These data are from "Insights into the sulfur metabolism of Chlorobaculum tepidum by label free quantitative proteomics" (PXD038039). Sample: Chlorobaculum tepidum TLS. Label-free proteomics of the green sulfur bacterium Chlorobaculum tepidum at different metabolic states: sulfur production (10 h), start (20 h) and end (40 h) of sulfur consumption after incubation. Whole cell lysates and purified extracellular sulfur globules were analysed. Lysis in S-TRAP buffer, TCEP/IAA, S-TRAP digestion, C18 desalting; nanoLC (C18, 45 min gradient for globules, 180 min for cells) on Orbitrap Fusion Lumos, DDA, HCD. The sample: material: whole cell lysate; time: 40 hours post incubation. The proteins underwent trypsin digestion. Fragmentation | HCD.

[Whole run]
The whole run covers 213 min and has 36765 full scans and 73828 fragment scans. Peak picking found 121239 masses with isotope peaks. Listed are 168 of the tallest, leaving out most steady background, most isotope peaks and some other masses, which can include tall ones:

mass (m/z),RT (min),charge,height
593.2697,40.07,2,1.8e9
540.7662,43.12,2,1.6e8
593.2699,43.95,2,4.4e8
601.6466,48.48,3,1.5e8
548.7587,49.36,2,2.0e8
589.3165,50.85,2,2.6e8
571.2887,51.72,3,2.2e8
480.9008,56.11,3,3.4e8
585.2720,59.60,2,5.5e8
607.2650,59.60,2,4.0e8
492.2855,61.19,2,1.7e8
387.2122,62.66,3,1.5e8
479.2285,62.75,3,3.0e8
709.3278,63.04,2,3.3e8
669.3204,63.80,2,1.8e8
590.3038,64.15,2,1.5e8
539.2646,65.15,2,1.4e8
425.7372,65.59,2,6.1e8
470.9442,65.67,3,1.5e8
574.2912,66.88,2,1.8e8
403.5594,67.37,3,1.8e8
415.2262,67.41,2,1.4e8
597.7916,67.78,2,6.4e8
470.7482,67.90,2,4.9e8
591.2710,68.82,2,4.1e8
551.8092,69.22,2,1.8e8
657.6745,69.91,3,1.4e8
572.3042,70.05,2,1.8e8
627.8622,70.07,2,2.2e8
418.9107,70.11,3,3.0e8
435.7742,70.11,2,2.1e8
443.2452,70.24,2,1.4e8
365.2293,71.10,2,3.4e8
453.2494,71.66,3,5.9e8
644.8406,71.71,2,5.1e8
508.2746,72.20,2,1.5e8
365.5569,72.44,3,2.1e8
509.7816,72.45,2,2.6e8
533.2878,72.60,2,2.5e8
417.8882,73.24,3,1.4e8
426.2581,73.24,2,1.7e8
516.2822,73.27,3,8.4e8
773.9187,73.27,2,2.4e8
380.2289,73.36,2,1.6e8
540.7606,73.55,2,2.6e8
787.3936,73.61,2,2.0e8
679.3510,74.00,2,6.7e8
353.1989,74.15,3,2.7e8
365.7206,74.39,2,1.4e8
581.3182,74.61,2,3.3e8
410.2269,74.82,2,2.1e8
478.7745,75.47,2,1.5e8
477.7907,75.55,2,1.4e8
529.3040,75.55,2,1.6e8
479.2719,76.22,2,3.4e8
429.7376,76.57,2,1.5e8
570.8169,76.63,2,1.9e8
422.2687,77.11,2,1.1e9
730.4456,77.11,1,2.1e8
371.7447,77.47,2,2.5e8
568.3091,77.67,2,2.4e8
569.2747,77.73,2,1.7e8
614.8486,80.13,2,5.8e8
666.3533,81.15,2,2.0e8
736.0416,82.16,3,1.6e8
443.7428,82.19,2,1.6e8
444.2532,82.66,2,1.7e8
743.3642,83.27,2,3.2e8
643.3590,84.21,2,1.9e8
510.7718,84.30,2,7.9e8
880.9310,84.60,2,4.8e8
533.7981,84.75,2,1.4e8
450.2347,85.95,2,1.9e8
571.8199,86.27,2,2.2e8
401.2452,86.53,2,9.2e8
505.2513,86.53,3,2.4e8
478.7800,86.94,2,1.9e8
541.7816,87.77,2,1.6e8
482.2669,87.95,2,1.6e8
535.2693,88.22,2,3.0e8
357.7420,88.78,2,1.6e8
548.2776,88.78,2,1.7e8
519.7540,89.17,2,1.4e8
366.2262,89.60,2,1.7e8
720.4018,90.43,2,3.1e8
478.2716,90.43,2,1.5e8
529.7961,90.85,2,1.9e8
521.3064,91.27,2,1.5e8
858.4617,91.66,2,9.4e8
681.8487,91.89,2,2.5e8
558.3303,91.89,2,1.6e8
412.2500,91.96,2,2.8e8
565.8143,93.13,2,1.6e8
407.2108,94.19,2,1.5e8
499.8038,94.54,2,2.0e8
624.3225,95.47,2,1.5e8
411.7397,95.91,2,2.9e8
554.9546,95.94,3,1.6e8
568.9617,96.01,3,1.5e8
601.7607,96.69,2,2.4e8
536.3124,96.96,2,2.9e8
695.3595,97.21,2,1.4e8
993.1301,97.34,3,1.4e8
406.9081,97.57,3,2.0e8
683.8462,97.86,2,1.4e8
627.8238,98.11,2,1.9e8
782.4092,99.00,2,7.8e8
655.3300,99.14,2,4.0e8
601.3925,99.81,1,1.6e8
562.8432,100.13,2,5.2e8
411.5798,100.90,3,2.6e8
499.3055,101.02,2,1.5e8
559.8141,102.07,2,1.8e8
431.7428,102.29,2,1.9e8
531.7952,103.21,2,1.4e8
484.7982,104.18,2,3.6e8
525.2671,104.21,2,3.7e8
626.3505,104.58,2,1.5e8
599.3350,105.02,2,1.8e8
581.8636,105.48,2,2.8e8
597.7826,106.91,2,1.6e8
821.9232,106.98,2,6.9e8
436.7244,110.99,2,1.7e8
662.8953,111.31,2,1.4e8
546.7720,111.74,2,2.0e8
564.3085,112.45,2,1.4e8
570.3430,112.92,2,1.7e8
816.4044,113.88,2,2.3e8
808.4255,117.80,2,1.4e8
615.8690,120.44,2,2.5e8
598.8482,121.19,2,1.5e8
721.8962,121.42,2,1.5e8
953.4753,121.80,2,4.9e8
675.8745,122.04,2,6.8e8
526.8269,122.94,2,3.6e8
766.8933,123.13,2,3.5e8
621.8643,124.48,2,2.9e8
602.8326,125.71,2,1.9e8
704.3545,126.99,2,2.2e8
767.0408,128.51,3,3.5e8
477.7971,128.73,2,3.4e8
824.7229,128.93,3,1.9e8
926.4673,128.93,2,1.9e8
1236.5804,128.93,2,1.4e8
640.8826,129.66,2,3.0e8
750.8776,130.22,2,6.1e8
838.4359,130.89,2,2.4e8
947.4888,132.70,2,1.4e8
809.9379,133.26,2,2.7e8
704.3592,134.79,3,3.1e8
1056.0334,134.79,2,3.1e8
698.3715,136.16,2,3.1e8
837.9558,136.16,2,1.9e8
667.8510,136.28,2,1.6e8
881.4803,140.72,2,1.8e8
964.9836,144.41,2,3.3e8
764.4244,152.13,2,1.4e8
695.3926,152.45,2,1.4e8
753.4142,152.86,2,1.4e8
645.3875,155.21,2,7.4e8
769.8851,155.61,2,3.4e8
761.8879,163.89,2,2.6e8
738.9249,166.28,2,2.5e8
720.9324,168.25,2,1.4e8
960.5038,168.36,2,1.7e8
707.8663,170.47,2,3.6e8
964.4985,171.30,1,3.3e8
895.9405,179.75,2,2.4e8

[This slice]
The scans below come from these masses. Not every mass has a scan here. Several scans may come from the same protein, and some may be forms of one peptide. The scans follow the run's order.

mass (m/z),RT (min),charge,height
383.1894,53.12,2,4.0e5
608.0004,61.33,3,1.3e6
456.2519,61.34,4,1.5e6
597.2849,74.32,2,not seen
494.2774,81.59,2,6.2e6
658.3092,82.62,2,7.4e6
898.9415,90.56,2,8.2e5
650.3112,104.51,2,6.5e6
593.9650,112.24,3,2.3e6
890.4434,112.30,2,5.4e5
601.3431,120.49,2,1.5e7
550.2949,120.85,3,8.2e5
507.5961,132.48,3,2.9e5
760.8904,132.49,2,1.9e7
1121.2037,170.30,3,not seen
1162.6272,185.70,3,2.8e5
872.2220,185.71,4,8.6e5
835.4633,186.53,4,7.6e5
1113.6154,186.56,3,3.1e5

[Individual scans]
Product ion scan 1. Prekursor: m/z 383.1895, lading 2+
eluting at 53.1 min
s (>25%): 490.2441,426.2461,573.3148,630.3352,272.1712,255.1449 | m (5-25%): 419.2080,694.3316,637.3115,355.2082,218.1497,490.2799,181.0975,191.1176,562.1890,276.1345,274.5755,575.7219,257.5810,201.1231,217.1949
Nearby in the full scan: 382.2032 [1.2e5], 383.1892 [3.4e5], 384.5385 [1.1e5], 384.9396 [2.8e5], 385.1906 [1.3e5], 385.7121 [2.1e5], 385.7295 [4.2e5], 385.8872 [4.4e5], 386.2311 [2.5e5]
Matched peaks:
- y2-NH3+, 255.1449
- y2+, 272.1712
- b3+, 276.1345
- y3-CH4SO+, 355.2082
- y3+, 419.2080
- y4-CH4SO+, 426.2461
- y4+, 490.2441
- y5-CH4SO+, 573.3148
- y6-CH4SO+, 630.3352
- y5+, 637.3115
- y6+, 694.3316
Top candidate: AGFAM(ox)PR
Match confidence: almost certain
Other contenders: none in contention

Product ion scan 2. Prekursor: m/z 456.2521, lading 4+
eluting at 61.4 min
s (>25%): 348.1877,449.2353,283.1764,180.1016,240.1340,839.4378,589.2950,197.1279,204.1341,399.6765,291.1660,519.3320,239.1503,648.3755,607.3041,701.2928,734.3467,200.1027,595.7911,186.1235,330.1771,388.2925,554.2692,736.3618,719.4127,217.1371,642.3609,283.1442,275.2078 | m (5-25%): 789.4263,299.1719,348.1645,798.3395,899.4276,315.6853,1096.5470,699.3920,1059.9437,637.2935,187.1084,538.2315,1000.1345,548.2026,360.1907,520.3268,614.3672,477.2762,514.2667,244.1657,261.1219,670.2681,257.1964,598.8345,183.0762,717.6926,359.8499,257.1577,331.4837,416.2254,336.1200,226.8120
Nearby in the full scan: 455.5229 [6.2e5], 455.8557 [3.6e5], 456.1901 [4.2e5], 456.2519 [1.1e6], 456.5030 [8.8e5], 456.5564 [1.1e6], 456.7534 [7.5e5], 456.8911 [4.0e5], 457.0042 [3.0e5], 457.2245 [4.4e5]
Matched peaks:
- y2-H2O+, 186.1235
- y2-NH3+, 187.1084
- y2+, 204.1341
- internal-KPG, 283.1764
- y3+, 291.1660
- b3+, 299.1719
- y4-H2O+, 330.1771
- y4+, 348.1877
- internal-PVY, 360.1907
- y5+, 449.2353
- y7-H2O+, 589.2950
- y7+, 607.3041
- internal-PGKPVY, 642.3609
- y8-H2O+, 736.3618
- y9-H2O+, 899.4276
Top candidate: VAQKPGKPVYFGTTGSGK
Match confidence: highly likely
Other contenders: none in contention

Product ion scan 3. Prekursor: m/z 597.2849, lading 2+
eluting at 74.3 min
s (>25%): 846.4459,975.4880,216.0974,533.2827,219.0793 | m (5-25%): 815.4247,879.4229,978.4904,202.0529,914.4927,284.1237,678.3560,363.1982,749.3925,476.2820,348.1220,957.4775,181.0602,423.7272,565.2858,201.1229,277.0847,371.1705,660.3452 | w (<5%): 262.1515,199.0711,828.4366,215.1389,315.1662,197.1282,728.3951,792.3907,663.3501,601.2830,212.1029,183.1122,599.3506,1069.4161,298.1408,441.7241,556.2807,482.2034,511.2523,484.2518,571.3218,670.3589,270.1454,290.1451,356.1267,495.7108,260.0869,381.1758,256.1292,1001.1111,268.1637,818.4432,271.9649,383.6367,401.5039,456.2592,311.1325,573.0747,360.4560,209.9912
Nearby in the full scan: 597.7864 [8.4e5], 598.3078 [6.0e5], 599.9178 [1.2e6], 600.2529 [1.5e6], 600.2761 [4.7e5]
Matched peaks: no assignments
Top candidate: unidentified

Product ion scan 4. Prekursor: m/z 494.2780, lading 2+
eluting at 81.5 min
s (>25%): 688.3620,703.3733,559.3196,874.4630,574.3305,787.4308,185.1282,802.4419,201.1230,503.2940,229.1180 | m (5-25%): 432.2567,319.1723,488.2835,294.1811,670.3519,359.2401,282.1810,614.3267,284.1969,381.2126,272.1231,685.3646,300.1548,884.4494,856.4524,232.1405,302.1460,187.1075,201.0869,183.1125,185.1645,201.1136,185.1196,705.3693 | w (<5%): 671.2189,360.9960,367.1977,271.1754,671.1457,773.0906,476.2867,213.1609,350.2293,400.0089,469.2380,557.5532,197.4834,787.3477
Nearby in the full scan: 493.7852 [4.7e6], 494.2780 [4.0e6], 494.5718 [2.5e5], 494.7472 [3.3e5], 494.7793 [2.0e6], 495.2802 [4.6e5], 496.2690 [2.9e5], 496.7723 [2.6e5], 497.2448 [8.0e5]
Matched peaks:
- b2-H2O+, 183.1125
- internal-SV, 187.1075
- internal-EA, 201.0869
- b2+, 201.1230
- internal-VE, 229.1180
- y2-NH3+, 271.1754
- internal-AEA, 272.1231
- b3-H2O+, 282.1810
- internal-VEA, 300.1548
- y3+, 359.2401
- y4+, 488.2835
- y5+, 559.3196
- y6-H2O+, 670.3519
- y6+, 688.3620
- y7+, 787.4308
- y8-H2O+, 856.4524
- y8+, 874.4630
Top candidate: LSVEAEALR
Match confidence: almost certain
Other contenders: none in contention
Probably mixed in: ALVEAAISGR/2 at m/z 493.79, with b2+ 185.1282, y2+ 232.1405, b3+ 284.1969, y3+ 319.1723, y4+ 432.2567, y5+ 503.2940, y6+ 574.3305, y7+ 703.3733, y8+ 802.4419

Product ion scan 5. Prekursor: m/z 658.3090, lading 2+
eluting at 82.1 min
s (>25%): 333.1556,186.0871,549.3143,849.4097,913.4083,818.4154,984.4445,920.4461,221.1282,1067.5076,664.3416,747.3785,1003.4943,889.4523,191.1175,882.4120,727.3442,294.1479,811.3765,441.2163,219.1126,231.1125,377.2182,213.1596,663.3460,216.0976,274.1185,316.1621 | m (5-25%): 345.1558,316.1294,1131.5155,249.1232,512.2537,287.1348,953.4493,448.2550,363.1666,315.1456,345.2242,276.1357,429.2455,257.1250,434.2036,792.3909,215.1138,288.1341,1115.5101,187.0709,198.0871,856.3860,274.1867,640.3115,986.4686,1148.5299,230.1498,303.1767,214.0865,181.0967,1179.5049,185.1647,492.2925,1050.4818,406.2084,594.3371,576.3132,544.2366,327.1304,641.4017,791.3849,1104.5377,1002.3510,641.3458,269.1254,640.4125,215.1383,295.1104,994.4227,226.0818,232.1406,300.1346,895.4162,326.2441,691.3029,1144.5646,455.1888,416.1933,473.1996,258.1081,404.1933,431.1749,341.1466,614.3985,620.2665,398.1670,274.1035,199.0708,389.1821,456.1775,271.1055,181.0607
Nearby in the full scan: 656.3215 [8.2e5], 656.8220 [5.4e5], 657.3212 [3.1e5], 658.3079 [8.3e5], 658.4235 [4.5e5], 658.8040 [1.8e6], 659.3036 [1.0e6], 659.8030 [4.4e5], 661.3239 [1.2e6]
Matched peaks:
- a2+, 221.1282
- b2-H2O+, 231.1125
- b2+, 249.1232
- internal-NAA, 257.1250
- internal-TNA-H2O, 269.1254
- y2+, 274.1867
- internal-GFA, 276.1357
- internal-TNA, 287.1348
- b3-H2O+, 345.1558
- y3+, 345.2242
- b3+, 363.1666
- a4+, 406.2084
- b4-H2O+, 416.1933
- b4+, 434.2036
- y4+, 492.2925
- y5+, 549.3143
- y6+, 664.3416
- y7-CH4SO+, 747.3785
- y7+, 811.3765
- y8-CH4SO+, 818.4154
- y8+, 882.4120
- y9-CH4SO+, 889.4523
- y9+, 953.4493
- y10-CH4SO+, 1003.4943
- y11-CH4SO+, 1104.5377
Top candidate: FTNAAM(ox)DGFAVR
Match confidence: almost certain
Other contenders: none in contention
Probably mixed in: NAFAGESQAFM(ox)K/2 at m/z 658.80, with b2+ 186.0871, y2+ 294.1479, b3+ 333.1556, b4+ 404.1933, y3+ 441.2163, y4+ 512.2537, y5+ 640.3115, y6+ 727.3442, y7+ 856.3860, y8+ 913.4083, y9+ 984.4445, y10+ 1131.5155

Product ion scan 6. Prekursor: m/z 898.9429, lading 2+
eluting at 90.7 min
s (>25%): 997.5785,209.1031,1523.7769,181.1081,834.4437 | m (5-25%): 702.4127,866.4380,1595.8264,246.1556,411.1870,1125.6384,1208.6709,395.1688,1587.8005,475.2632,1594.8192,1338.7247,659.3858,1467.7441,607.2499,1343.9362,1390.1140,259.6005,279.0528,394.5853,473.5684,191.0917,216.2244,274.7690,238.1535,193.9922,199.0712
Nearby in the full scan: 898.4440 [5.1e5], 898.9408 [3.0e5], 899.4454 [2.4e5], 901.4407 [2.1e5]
Matched peaks:
- a2+, 181.1081
- b2-H2O+, 191.0917
- b2+, 209.1031
- b4+, 395.1688
- y5+, 475.2632
- b6-CH4SO+, 607.2499
- y7+, 659.3858
- precursor-CH4SO++, 866.4380
- y11+, 997.5785
- y12+, 1125.6384
- y13-CH4SO+, 1208.6709
- y16-CH4SO+, 1523.7769
- y17-CH4SO+, 1594.8192
- y17-CH4SO+ 13C, 1595.8264
Top candidate: HAGEEM(ox)QPGALLAAAGTR via the M+1 peak
Match confidence: highly likely
Other contenders: none in contention

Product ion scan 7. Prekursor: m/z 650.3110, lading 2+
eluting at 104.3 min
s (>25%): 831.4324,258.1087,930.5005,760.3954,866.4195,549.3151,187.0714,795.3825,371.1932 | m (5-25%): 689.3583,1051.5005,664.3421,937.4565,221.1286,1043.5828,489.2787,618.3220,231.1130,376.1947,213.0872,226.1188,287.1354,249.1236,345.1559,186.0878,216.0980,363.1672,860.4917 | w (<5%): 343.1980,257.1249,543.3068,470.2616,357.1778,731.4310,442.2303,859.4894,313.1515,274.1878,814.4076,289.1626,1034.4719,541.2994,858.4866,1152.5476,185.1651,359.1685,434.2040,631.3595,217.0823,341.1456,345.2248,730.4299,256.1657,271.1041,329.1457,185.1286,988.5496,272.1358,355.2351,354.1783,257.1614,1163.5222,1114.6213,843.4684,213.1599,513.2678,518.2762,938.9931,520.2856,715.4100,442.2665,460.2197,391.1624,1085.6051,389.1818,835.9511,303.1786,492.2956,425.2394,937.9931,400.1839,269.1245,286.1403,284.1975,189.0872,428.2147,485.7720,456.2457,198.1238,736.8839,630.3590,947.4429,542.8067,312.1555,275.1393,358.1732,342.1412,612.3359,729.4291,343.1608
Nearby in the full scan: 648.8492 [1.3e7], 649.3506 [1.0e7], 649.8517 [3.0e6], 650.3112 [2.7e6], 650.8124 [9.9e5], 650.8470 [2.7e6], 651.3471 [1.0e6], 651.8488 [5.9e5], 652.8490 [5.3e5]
Relative to scan 5, the neutral mass is about 16.00 Da lighter. The peaks in common include that scan's b2+, b3+, b4+, y2+, y3+, y4+, y5+ and y6+. Moved by the same mass: that scan's y7+ to 795.3825, y8+ to 866.4195, y9+ to 937.4565.
Matched peaks:
- a2+, 221.1286
- b2-H2O+, 231.1130
- b2+, 249.1236
- internal-NAA, 257.1249
- y2-NH3+, 257.1614
- internal-TNA-H2O, 269.1245
- y2+, 274.1878
- internal-TNA, 287.1354
- b3-H2O+, 345.1559
- y3+, 345.2248
- internal-TNAA, 358.1732
- b3+, 363.1672
- internal-DGFA, 391.1624
- b4+, 434.2040
- y4+, 492.2956
- y5+, 549.3151
- y6+, 664.3421
- y7+, 795.3825
- y8+, 866.4195
- y9+, 937.4565
- y10-NH3+, 1034.4719
- y10+, 1051.5005
- y11+, 1152.5476
Top candidate: FTNAAMDGFAVR
Match confidence: almost certain
Other contenders: none in contention
Probably mixed in: DAALVAAAELSNR/2 at m/z 650.85, with b2+ 187.0714, b3+ 258.1087, y2+ 289.1626, b4+ 371.1932, y3+ 376.1947, b5+ 470.2616, y4+ 489.2787, b6+ 541.2994, b7+ 612.3359, y5+ 618.3220, y6+ 689.3583, y7+ 760.3954, y8+ 831.4324, y9+ 930.5005, y10+ 1043.5828, y11+ 1114.6213

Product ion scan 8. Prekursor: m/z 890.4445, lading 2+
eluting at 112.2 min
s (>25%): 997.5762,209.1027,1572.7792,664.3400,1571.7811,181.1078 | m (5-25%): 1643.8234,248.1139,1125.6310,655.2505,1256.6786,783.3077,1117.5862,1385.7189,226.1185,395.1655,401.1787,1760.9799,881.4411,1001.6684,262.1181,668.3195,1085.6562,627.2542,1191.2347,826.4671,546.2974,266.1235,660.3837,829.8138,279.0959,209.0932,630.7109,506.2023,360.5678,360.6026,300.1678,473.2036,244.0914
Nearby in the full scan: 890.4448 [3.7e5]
Matched peaks:
- a2+, 181.1078
- b2+, 209.1027
- internal-QP, 226.1185
- b3-H2O+, 248.1139
- b3+, 266.1235
- b4+, 395.1655
- b5-H2O+, 506.2023
- y6+, 546.2974
- a6+, 627.2542
- b6+, 655.2505
- b7+, 783.3077
- precursor-H2O++, 881.4411
- y11+, 997.5762
- y12+, 1125.6310
- y13+, 1256.6786
- y14+, 1385.7189
- y16+, 1571.7811
- y16+ 13C, 1572.7792
Top candidate: HAGEEMQPGALLAAAGTR
Match confidence: highly likely
Other contenders: none in contention

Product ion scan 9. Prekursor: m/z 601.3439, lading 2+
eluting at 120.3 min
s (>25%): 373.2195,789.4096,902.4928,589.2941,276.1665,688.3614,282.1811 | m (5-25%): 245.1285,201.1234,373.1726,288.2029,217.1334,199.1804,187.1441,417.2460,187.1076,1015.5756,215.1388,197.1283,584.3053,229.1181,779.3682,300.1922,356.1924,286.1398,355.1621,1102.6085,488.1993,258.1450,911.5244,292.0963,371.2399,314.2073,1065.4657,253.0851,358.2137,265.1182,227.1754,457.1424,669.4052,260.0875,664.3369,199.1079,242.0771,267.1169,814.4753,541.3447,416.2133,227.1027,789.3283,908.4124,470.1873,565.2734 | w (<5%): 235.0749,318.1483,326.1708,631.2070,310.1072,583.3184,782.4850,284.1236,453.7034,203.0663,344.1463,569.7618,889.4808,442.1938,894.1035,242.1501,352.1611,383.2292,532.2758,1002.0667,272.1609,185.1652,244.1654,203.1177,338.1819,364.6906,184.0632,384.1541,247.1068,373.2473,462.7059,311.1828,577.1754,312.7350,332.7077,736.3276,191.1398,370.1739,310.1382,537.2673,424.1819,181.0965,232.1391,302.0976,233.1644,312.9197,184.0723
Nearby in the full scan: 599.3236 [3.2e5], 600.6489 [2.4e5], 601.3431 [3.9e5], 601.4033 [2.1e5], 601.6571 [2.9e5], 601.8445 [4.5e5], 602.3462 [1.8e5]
Matched peaks:
- b2+, 187.1076
- internal-TVG, 258.1450
- b3-H2O+, 282.1811
- y2+, 288.2029
- b3+, 300.1922
- internal-GDE, 302.0976
- internal-SII, 314.2073
- internal-TVGD, 373.1726
- y3+, 417.2460
- y4+, 532.2758
- y5+, 589.2941
- y6+, 688.3614
- y7+, 789.4096
- y8+, 902.4928
- y9+, 1015.5756
- y10+, 1102.6085
Top candidate: VSIITVGDELR
Match confidence: almost certain
Other contenders: none in contention

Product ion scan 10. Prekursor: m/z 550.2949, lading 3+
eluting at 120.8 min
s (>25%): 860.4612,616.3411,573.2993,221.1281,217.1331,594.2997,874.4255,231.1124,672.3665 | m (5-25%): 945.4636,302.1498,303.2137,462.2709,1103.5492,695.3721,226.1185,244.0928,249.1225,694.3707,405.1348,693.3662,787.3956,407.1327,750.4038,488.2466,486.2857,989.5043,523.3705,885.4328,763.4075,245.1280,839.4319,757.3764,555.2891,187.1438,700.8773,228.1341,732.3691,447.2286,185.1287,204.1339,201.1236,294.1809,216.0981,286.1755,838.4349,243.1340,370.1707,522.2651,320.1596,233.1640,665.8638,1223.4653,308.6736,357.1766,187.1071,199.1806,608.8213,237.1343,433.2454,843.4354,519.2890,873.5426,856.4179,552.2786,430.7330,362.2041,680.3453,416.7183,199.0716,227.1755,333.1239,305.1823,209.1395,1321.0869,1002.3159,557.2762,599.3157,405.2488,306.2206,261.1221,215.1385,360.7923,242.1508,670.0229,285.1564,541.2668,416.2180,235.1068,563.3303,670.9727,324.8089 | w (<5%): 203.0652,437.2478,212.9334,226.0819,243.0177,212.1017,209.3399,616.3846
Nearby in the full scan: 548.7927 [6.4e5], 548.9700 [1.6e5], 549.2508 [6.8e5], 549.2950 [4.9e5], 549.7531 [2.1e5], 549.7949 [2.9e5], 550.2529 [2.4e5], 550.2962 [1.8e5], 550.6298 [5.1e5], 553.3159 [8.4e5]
Matched peaks:
- a2+, 221.1281
- b2-H2O+, 231.1124
- b2+, 249.1225
- internal-TAL, 286.1755
- b3-H2O+, 302.1498
- y2+, 303.2137
- y5++, 308.6736
- b3+, 320.1596
- internal-LNE, 357.1766
- a4+, 405.2488
- y7++, 430.7330
- b4+, 433.2454
- y4+, 519.2890
- y9++, 552.2786
- y5-NH3+, 599.3157
- y10++, 608.8213
- y5+, 616.3411
- y12++, 700.8773
- y6+, 763.4075
- y7-NH3+, 843.4354
- y7+, 860.4612
- y8+, 989.5043
- y9+, 1103.5492
Top candidate: FTALLNEPFPTDRK
Match confidence: almost certain
Other contenders: none in contention

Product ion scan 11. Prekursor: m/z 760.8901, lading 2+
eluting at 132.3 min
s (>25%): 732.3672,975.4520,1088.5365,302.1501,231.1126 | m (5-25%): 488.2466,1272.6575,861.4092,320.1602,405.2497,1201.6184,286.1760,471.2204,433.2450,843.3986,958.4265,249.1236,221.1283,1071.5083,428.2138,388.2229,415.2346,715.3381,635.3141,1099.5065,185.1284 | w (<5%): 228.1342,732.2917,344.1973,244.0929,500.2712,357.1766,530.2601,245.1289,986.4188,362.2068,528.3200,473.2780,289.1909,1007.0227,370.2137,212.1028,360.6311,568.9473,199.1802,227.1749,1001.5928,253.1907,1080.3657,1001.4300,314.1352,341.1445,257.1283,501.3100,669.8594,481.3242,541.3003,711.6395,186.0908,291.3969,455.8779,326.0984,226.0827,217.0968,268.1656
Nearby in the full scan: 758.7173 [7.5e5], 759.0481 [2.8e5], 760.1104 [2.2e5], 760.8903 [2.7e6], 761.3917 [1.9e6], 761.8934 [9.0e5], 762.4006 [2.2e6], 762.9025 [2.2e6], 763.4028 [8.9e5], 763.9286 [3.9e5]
Against scan 10, this peptide measures about 128.10 Da lighter. The peaks in common include that scan's b2+, b3+ and b4+. Moved by the same mass: scan 10's y5+ to 488.2466 (y4+ here), y6+ to 635.3141 (y5+ here), y7+ to 732.3672 (y6+ here), y8+ to 861.4092 (y7+ here), y9+ to 975.4520 (y8+ here).
Matched peaks:
- internal-AL, 185.1284
- internal-LL-CO, 199.1802
- a2+, 221.1283
- internal-NE-H2O, 226.0827
- internal-LL, 227.1749
- internal-LN, 228.1342
- b2-H2O+, 231.1126
- internal-NE, 244.0929
- internal-PF, 245.1289
- b2+, 249.1236
- internal-TAL-H2O, 268.1656
- internal-TAL, 286.1760
- b3-H2O+, 302.1501
- internal-PTD, 314.1352
- b3+, 320.1602
- internal-NEP, 341.1445
- internal-LNE, 357.1766
- a4+, 405.2497
- b4-H2O+, 415.2346
- b4+, 433.2450
- y4-NH3+, 471.2204
- y4+, 488.2466
- b5-H2O+, 528.3200
- y5+, 635.3141
- y6-NH3+, 715.3381
- y6+, 732.3672
- y7-H2O+, 843.3986
- y7+, 861.4092
- y8-NH3+, 958.4265
- y8+, 975.4520
- y9-NH3+, 1071.5083
- y9+, 1088.5365
- y10+, 1201.6184
- y11+, 1272.6575
Top candidate: FTALLNEPFPTDR
Match confidence: almost certain
Other contenders: none in contention

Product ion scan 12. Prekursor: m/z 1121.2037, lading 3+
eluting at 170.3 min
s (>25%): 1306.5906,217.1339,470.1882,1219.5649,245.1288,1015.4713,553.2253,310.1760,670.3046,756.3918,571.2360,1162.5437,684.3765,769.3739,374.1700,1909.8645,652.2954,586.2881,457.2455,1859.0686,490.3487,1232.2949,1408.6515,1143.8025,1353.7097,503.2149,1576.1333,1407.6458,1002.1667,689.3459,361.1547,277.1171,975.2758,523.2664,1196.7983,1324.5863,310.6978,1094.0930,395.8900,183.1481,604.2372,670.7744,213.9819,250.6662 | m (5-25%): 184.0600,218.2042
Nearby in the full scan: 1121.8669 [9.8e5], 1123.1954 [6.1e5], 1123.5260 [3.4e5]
Matched peaks:
- y2+, 310.1760
- internal-MTGA, 361.1547
- internal-PFE, 374.1700
- y3+, 457.2455
- internal-PEGAD, 470.1882
- internal-PFEE, 503.2149
- internal-PEGADT, 571.2360
- y4+, 586.2881
- b7+, 684.3765
- y6+, 756.3918
- y9+, 1015.4713
- y10+, 1162.5437
- y11+, 1219.5649
- y12+, 1306.5906
- y13+, 1407.6458
- y13+ 13C, 1408.6515
- y17+, 1909.8645
Top candidate: IMTGAPIPEGADTVVPFEETSGFGSDAVEFYK
Match confidence: highly likely
Other contenders: none in contention

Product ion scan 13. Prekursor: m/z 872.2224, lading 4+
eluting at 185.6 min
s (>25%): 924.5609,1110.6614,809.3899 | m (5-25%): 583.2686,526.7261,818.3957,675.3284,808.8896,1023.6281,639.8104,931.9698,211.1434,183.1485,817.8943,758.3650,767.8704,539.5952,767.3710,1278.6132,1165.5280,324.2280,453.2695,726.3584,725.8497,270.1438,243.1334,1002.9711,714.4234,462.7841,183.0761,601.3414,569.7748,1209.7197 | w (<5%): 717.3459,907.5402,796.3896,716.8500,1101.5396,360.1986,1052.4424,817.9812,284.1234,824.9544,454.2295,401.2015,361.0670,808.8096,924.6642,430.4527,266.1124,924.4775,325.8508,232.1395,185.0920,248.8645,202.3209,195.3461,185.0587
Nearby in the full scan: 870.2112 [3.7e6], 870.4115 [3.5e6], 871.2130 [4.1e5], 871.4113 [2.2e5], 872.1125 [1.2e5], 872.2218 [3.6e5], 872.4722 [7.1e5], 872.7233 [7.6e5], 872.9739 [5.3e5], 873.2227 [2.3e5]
Matched peaks:
- internal-PL-CO, 183.1485
- b2-CH4SO+, 185.0920
- internal-PL, 211.1434
- y2+, 232.1395
- internal-EI, 243.1334
- internal-PLI, 324.2280
- y3+, 360.1986
- internal-TTTP, 401.2015
- internal-PLIE, 453.2695
- y8++, 462.7841
- b9++, 526.7261
- b10++, 583.2686
- y5+, 601.3414
- b11++, 639.8104
- b12++, 675.3284
- y6+, 714.4234
- b13-H2O++, 716.8500
- b13-H2O++ 13C, 717.3459
- b13++, 725.8497
- b14-H2O++, 767.3710
- b14-H2O++ 13C, 767.8704
- b15-H2O++, 817.8943
- b15-H2O++ 13C, 818.3957
- y8-NH3+, 907.5402
- y8+, 924.5609
- b17++, 931.9698
- y9+, 1023.6281
- b9+, 1052.4424
- y10+, 1110.6614
- b10+, 1165.5280
- y11+, 1209.7197
- b11+, 1278.6132
Top candidate: M(ox)TTVHEAHEIIATTTPLIEATVSVPLLQLQGR
Match confidence: highly likely
Other contenders: none in contention

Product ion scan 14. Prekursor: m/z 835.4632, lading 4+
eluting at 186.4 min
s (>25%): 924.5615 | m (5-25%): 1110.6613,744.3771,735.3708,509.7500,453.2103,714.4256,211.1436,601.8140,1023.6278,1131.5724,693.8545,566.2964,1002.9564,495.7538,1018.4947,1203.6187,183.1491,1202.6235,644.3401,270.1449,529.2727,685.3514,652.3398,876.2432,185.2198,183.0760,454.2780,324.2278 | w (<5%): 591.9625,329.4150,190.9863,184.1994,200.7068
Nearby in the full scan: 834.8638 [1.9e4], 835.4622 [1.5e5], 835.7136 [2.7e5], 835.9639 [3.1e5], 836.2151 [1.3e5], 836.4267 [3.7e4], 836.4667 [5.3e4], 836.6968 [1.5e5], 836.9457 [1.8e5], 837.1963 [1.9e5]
Compared with scan 13, the neutral mass is about 147.04 Da lighter. Shared peaks include scan 13's y6+, y8+, y9+ and y10+. Moved by the same mass, divided by the ion's charge: that scan's b9++ to 453.2103 (b8++ here), b10+ to 1018.4947 (b9+ here), b10++ to 509.7500 (b9++ here), b11+ to 1131.5724 (b10+ here), b11++ to 566.2964 (b10++ here).
Matched peaks:
- internal-PL-CO, 183.1491
- internal-PL, 211.1436
- internal-PLI, 324.2278
- b8++, 453.2103
- y8-NH3++, 454.2780
- b9++, 509.7500
- b10++, 566.2964
- b11++, 601.8140
- b12++, 652.3398
- b13-H2O++, 693.8545
- y6+, 714.4256
- b14-H2O++, 744.3771
- y8+, 924.5615
- b9+, 1018.4947
- y9+, 1023.6278
- y10+, 1110.6613
- b10+, 1131.5724
- b11+, 1202.6235
- b11+ 13C, 1203.6187
Top candidate: TTVHEAHEIIATTTPLIEATVSVPLLQLQGR
Match confidence: highly likely
Other contenders: none in contention

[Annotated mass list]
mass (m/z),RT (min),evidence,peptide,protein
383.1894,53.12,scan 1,AGFAM(ox)PR,moeA
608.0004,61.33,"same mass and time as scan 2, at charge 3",VAQKPGKPVYFGTTGSGK,moeA
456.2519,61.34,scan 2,VAQKPGKPVYFGTTGSGK,moeA
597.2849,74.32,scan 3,not assigned,-
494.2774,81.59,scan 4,LSVEAEALR,moeA
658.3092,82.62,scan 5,FTNAAM(ox)DGFAVR,moeA
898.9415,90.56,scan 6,HAGEEM(ox)QPGALLAAAGTR via the M+1 peak,moeA
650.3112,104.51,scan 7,FTNAAMDGFAVR,moeA
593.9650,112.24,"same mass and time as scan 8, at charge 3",HAGEEMQPGALLAAAGTR,moeA
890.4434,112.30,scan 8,HAGEEMQPGALLAAAGTR,moeA
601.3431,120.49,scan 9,VSIITVGDELR,moeA
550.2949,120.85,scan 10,FTALLNEPFPTDRK,moeA
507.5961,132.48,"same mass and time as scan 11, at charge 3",FTALLNEPFPTDR,moeA
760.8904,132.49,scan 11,FTALLNEPFPTDR,moeA
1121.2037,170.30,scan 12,IMTGAPIPEGADTVVPFEETSGFGSDAVEFYK,moeA
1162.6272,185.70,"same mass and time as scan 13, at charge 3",M(ox)TTVHEAHEIIATTTPLIEATVSVPLLQLQGR,moeA
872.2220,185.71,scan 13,M(ox)TTVHEAHEIIATTTPLIEATVSVPLLQLQGR,moeA
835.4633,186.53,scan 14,TTVHEAHEIIATTTPLIEATVSVPLLQLQGR,moeA
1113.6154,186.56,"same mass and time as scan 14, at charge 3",TTVHEAHEIIATTTPLIEATVSVPLLQLQGR,moeA

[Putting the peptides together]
- Scans 1, 2, 4, 5, 6, 7, 8, 9, 10, 11, 12, 13 and 14: 11 peptides of Molybdopterin molybdenumtransferase (moeA, Q8KCT1). These scans cover residues 19-50, 58-76, 115-146, 156-173, 198-208, 295-312, 348-361 and 370-378 of its 426 residues.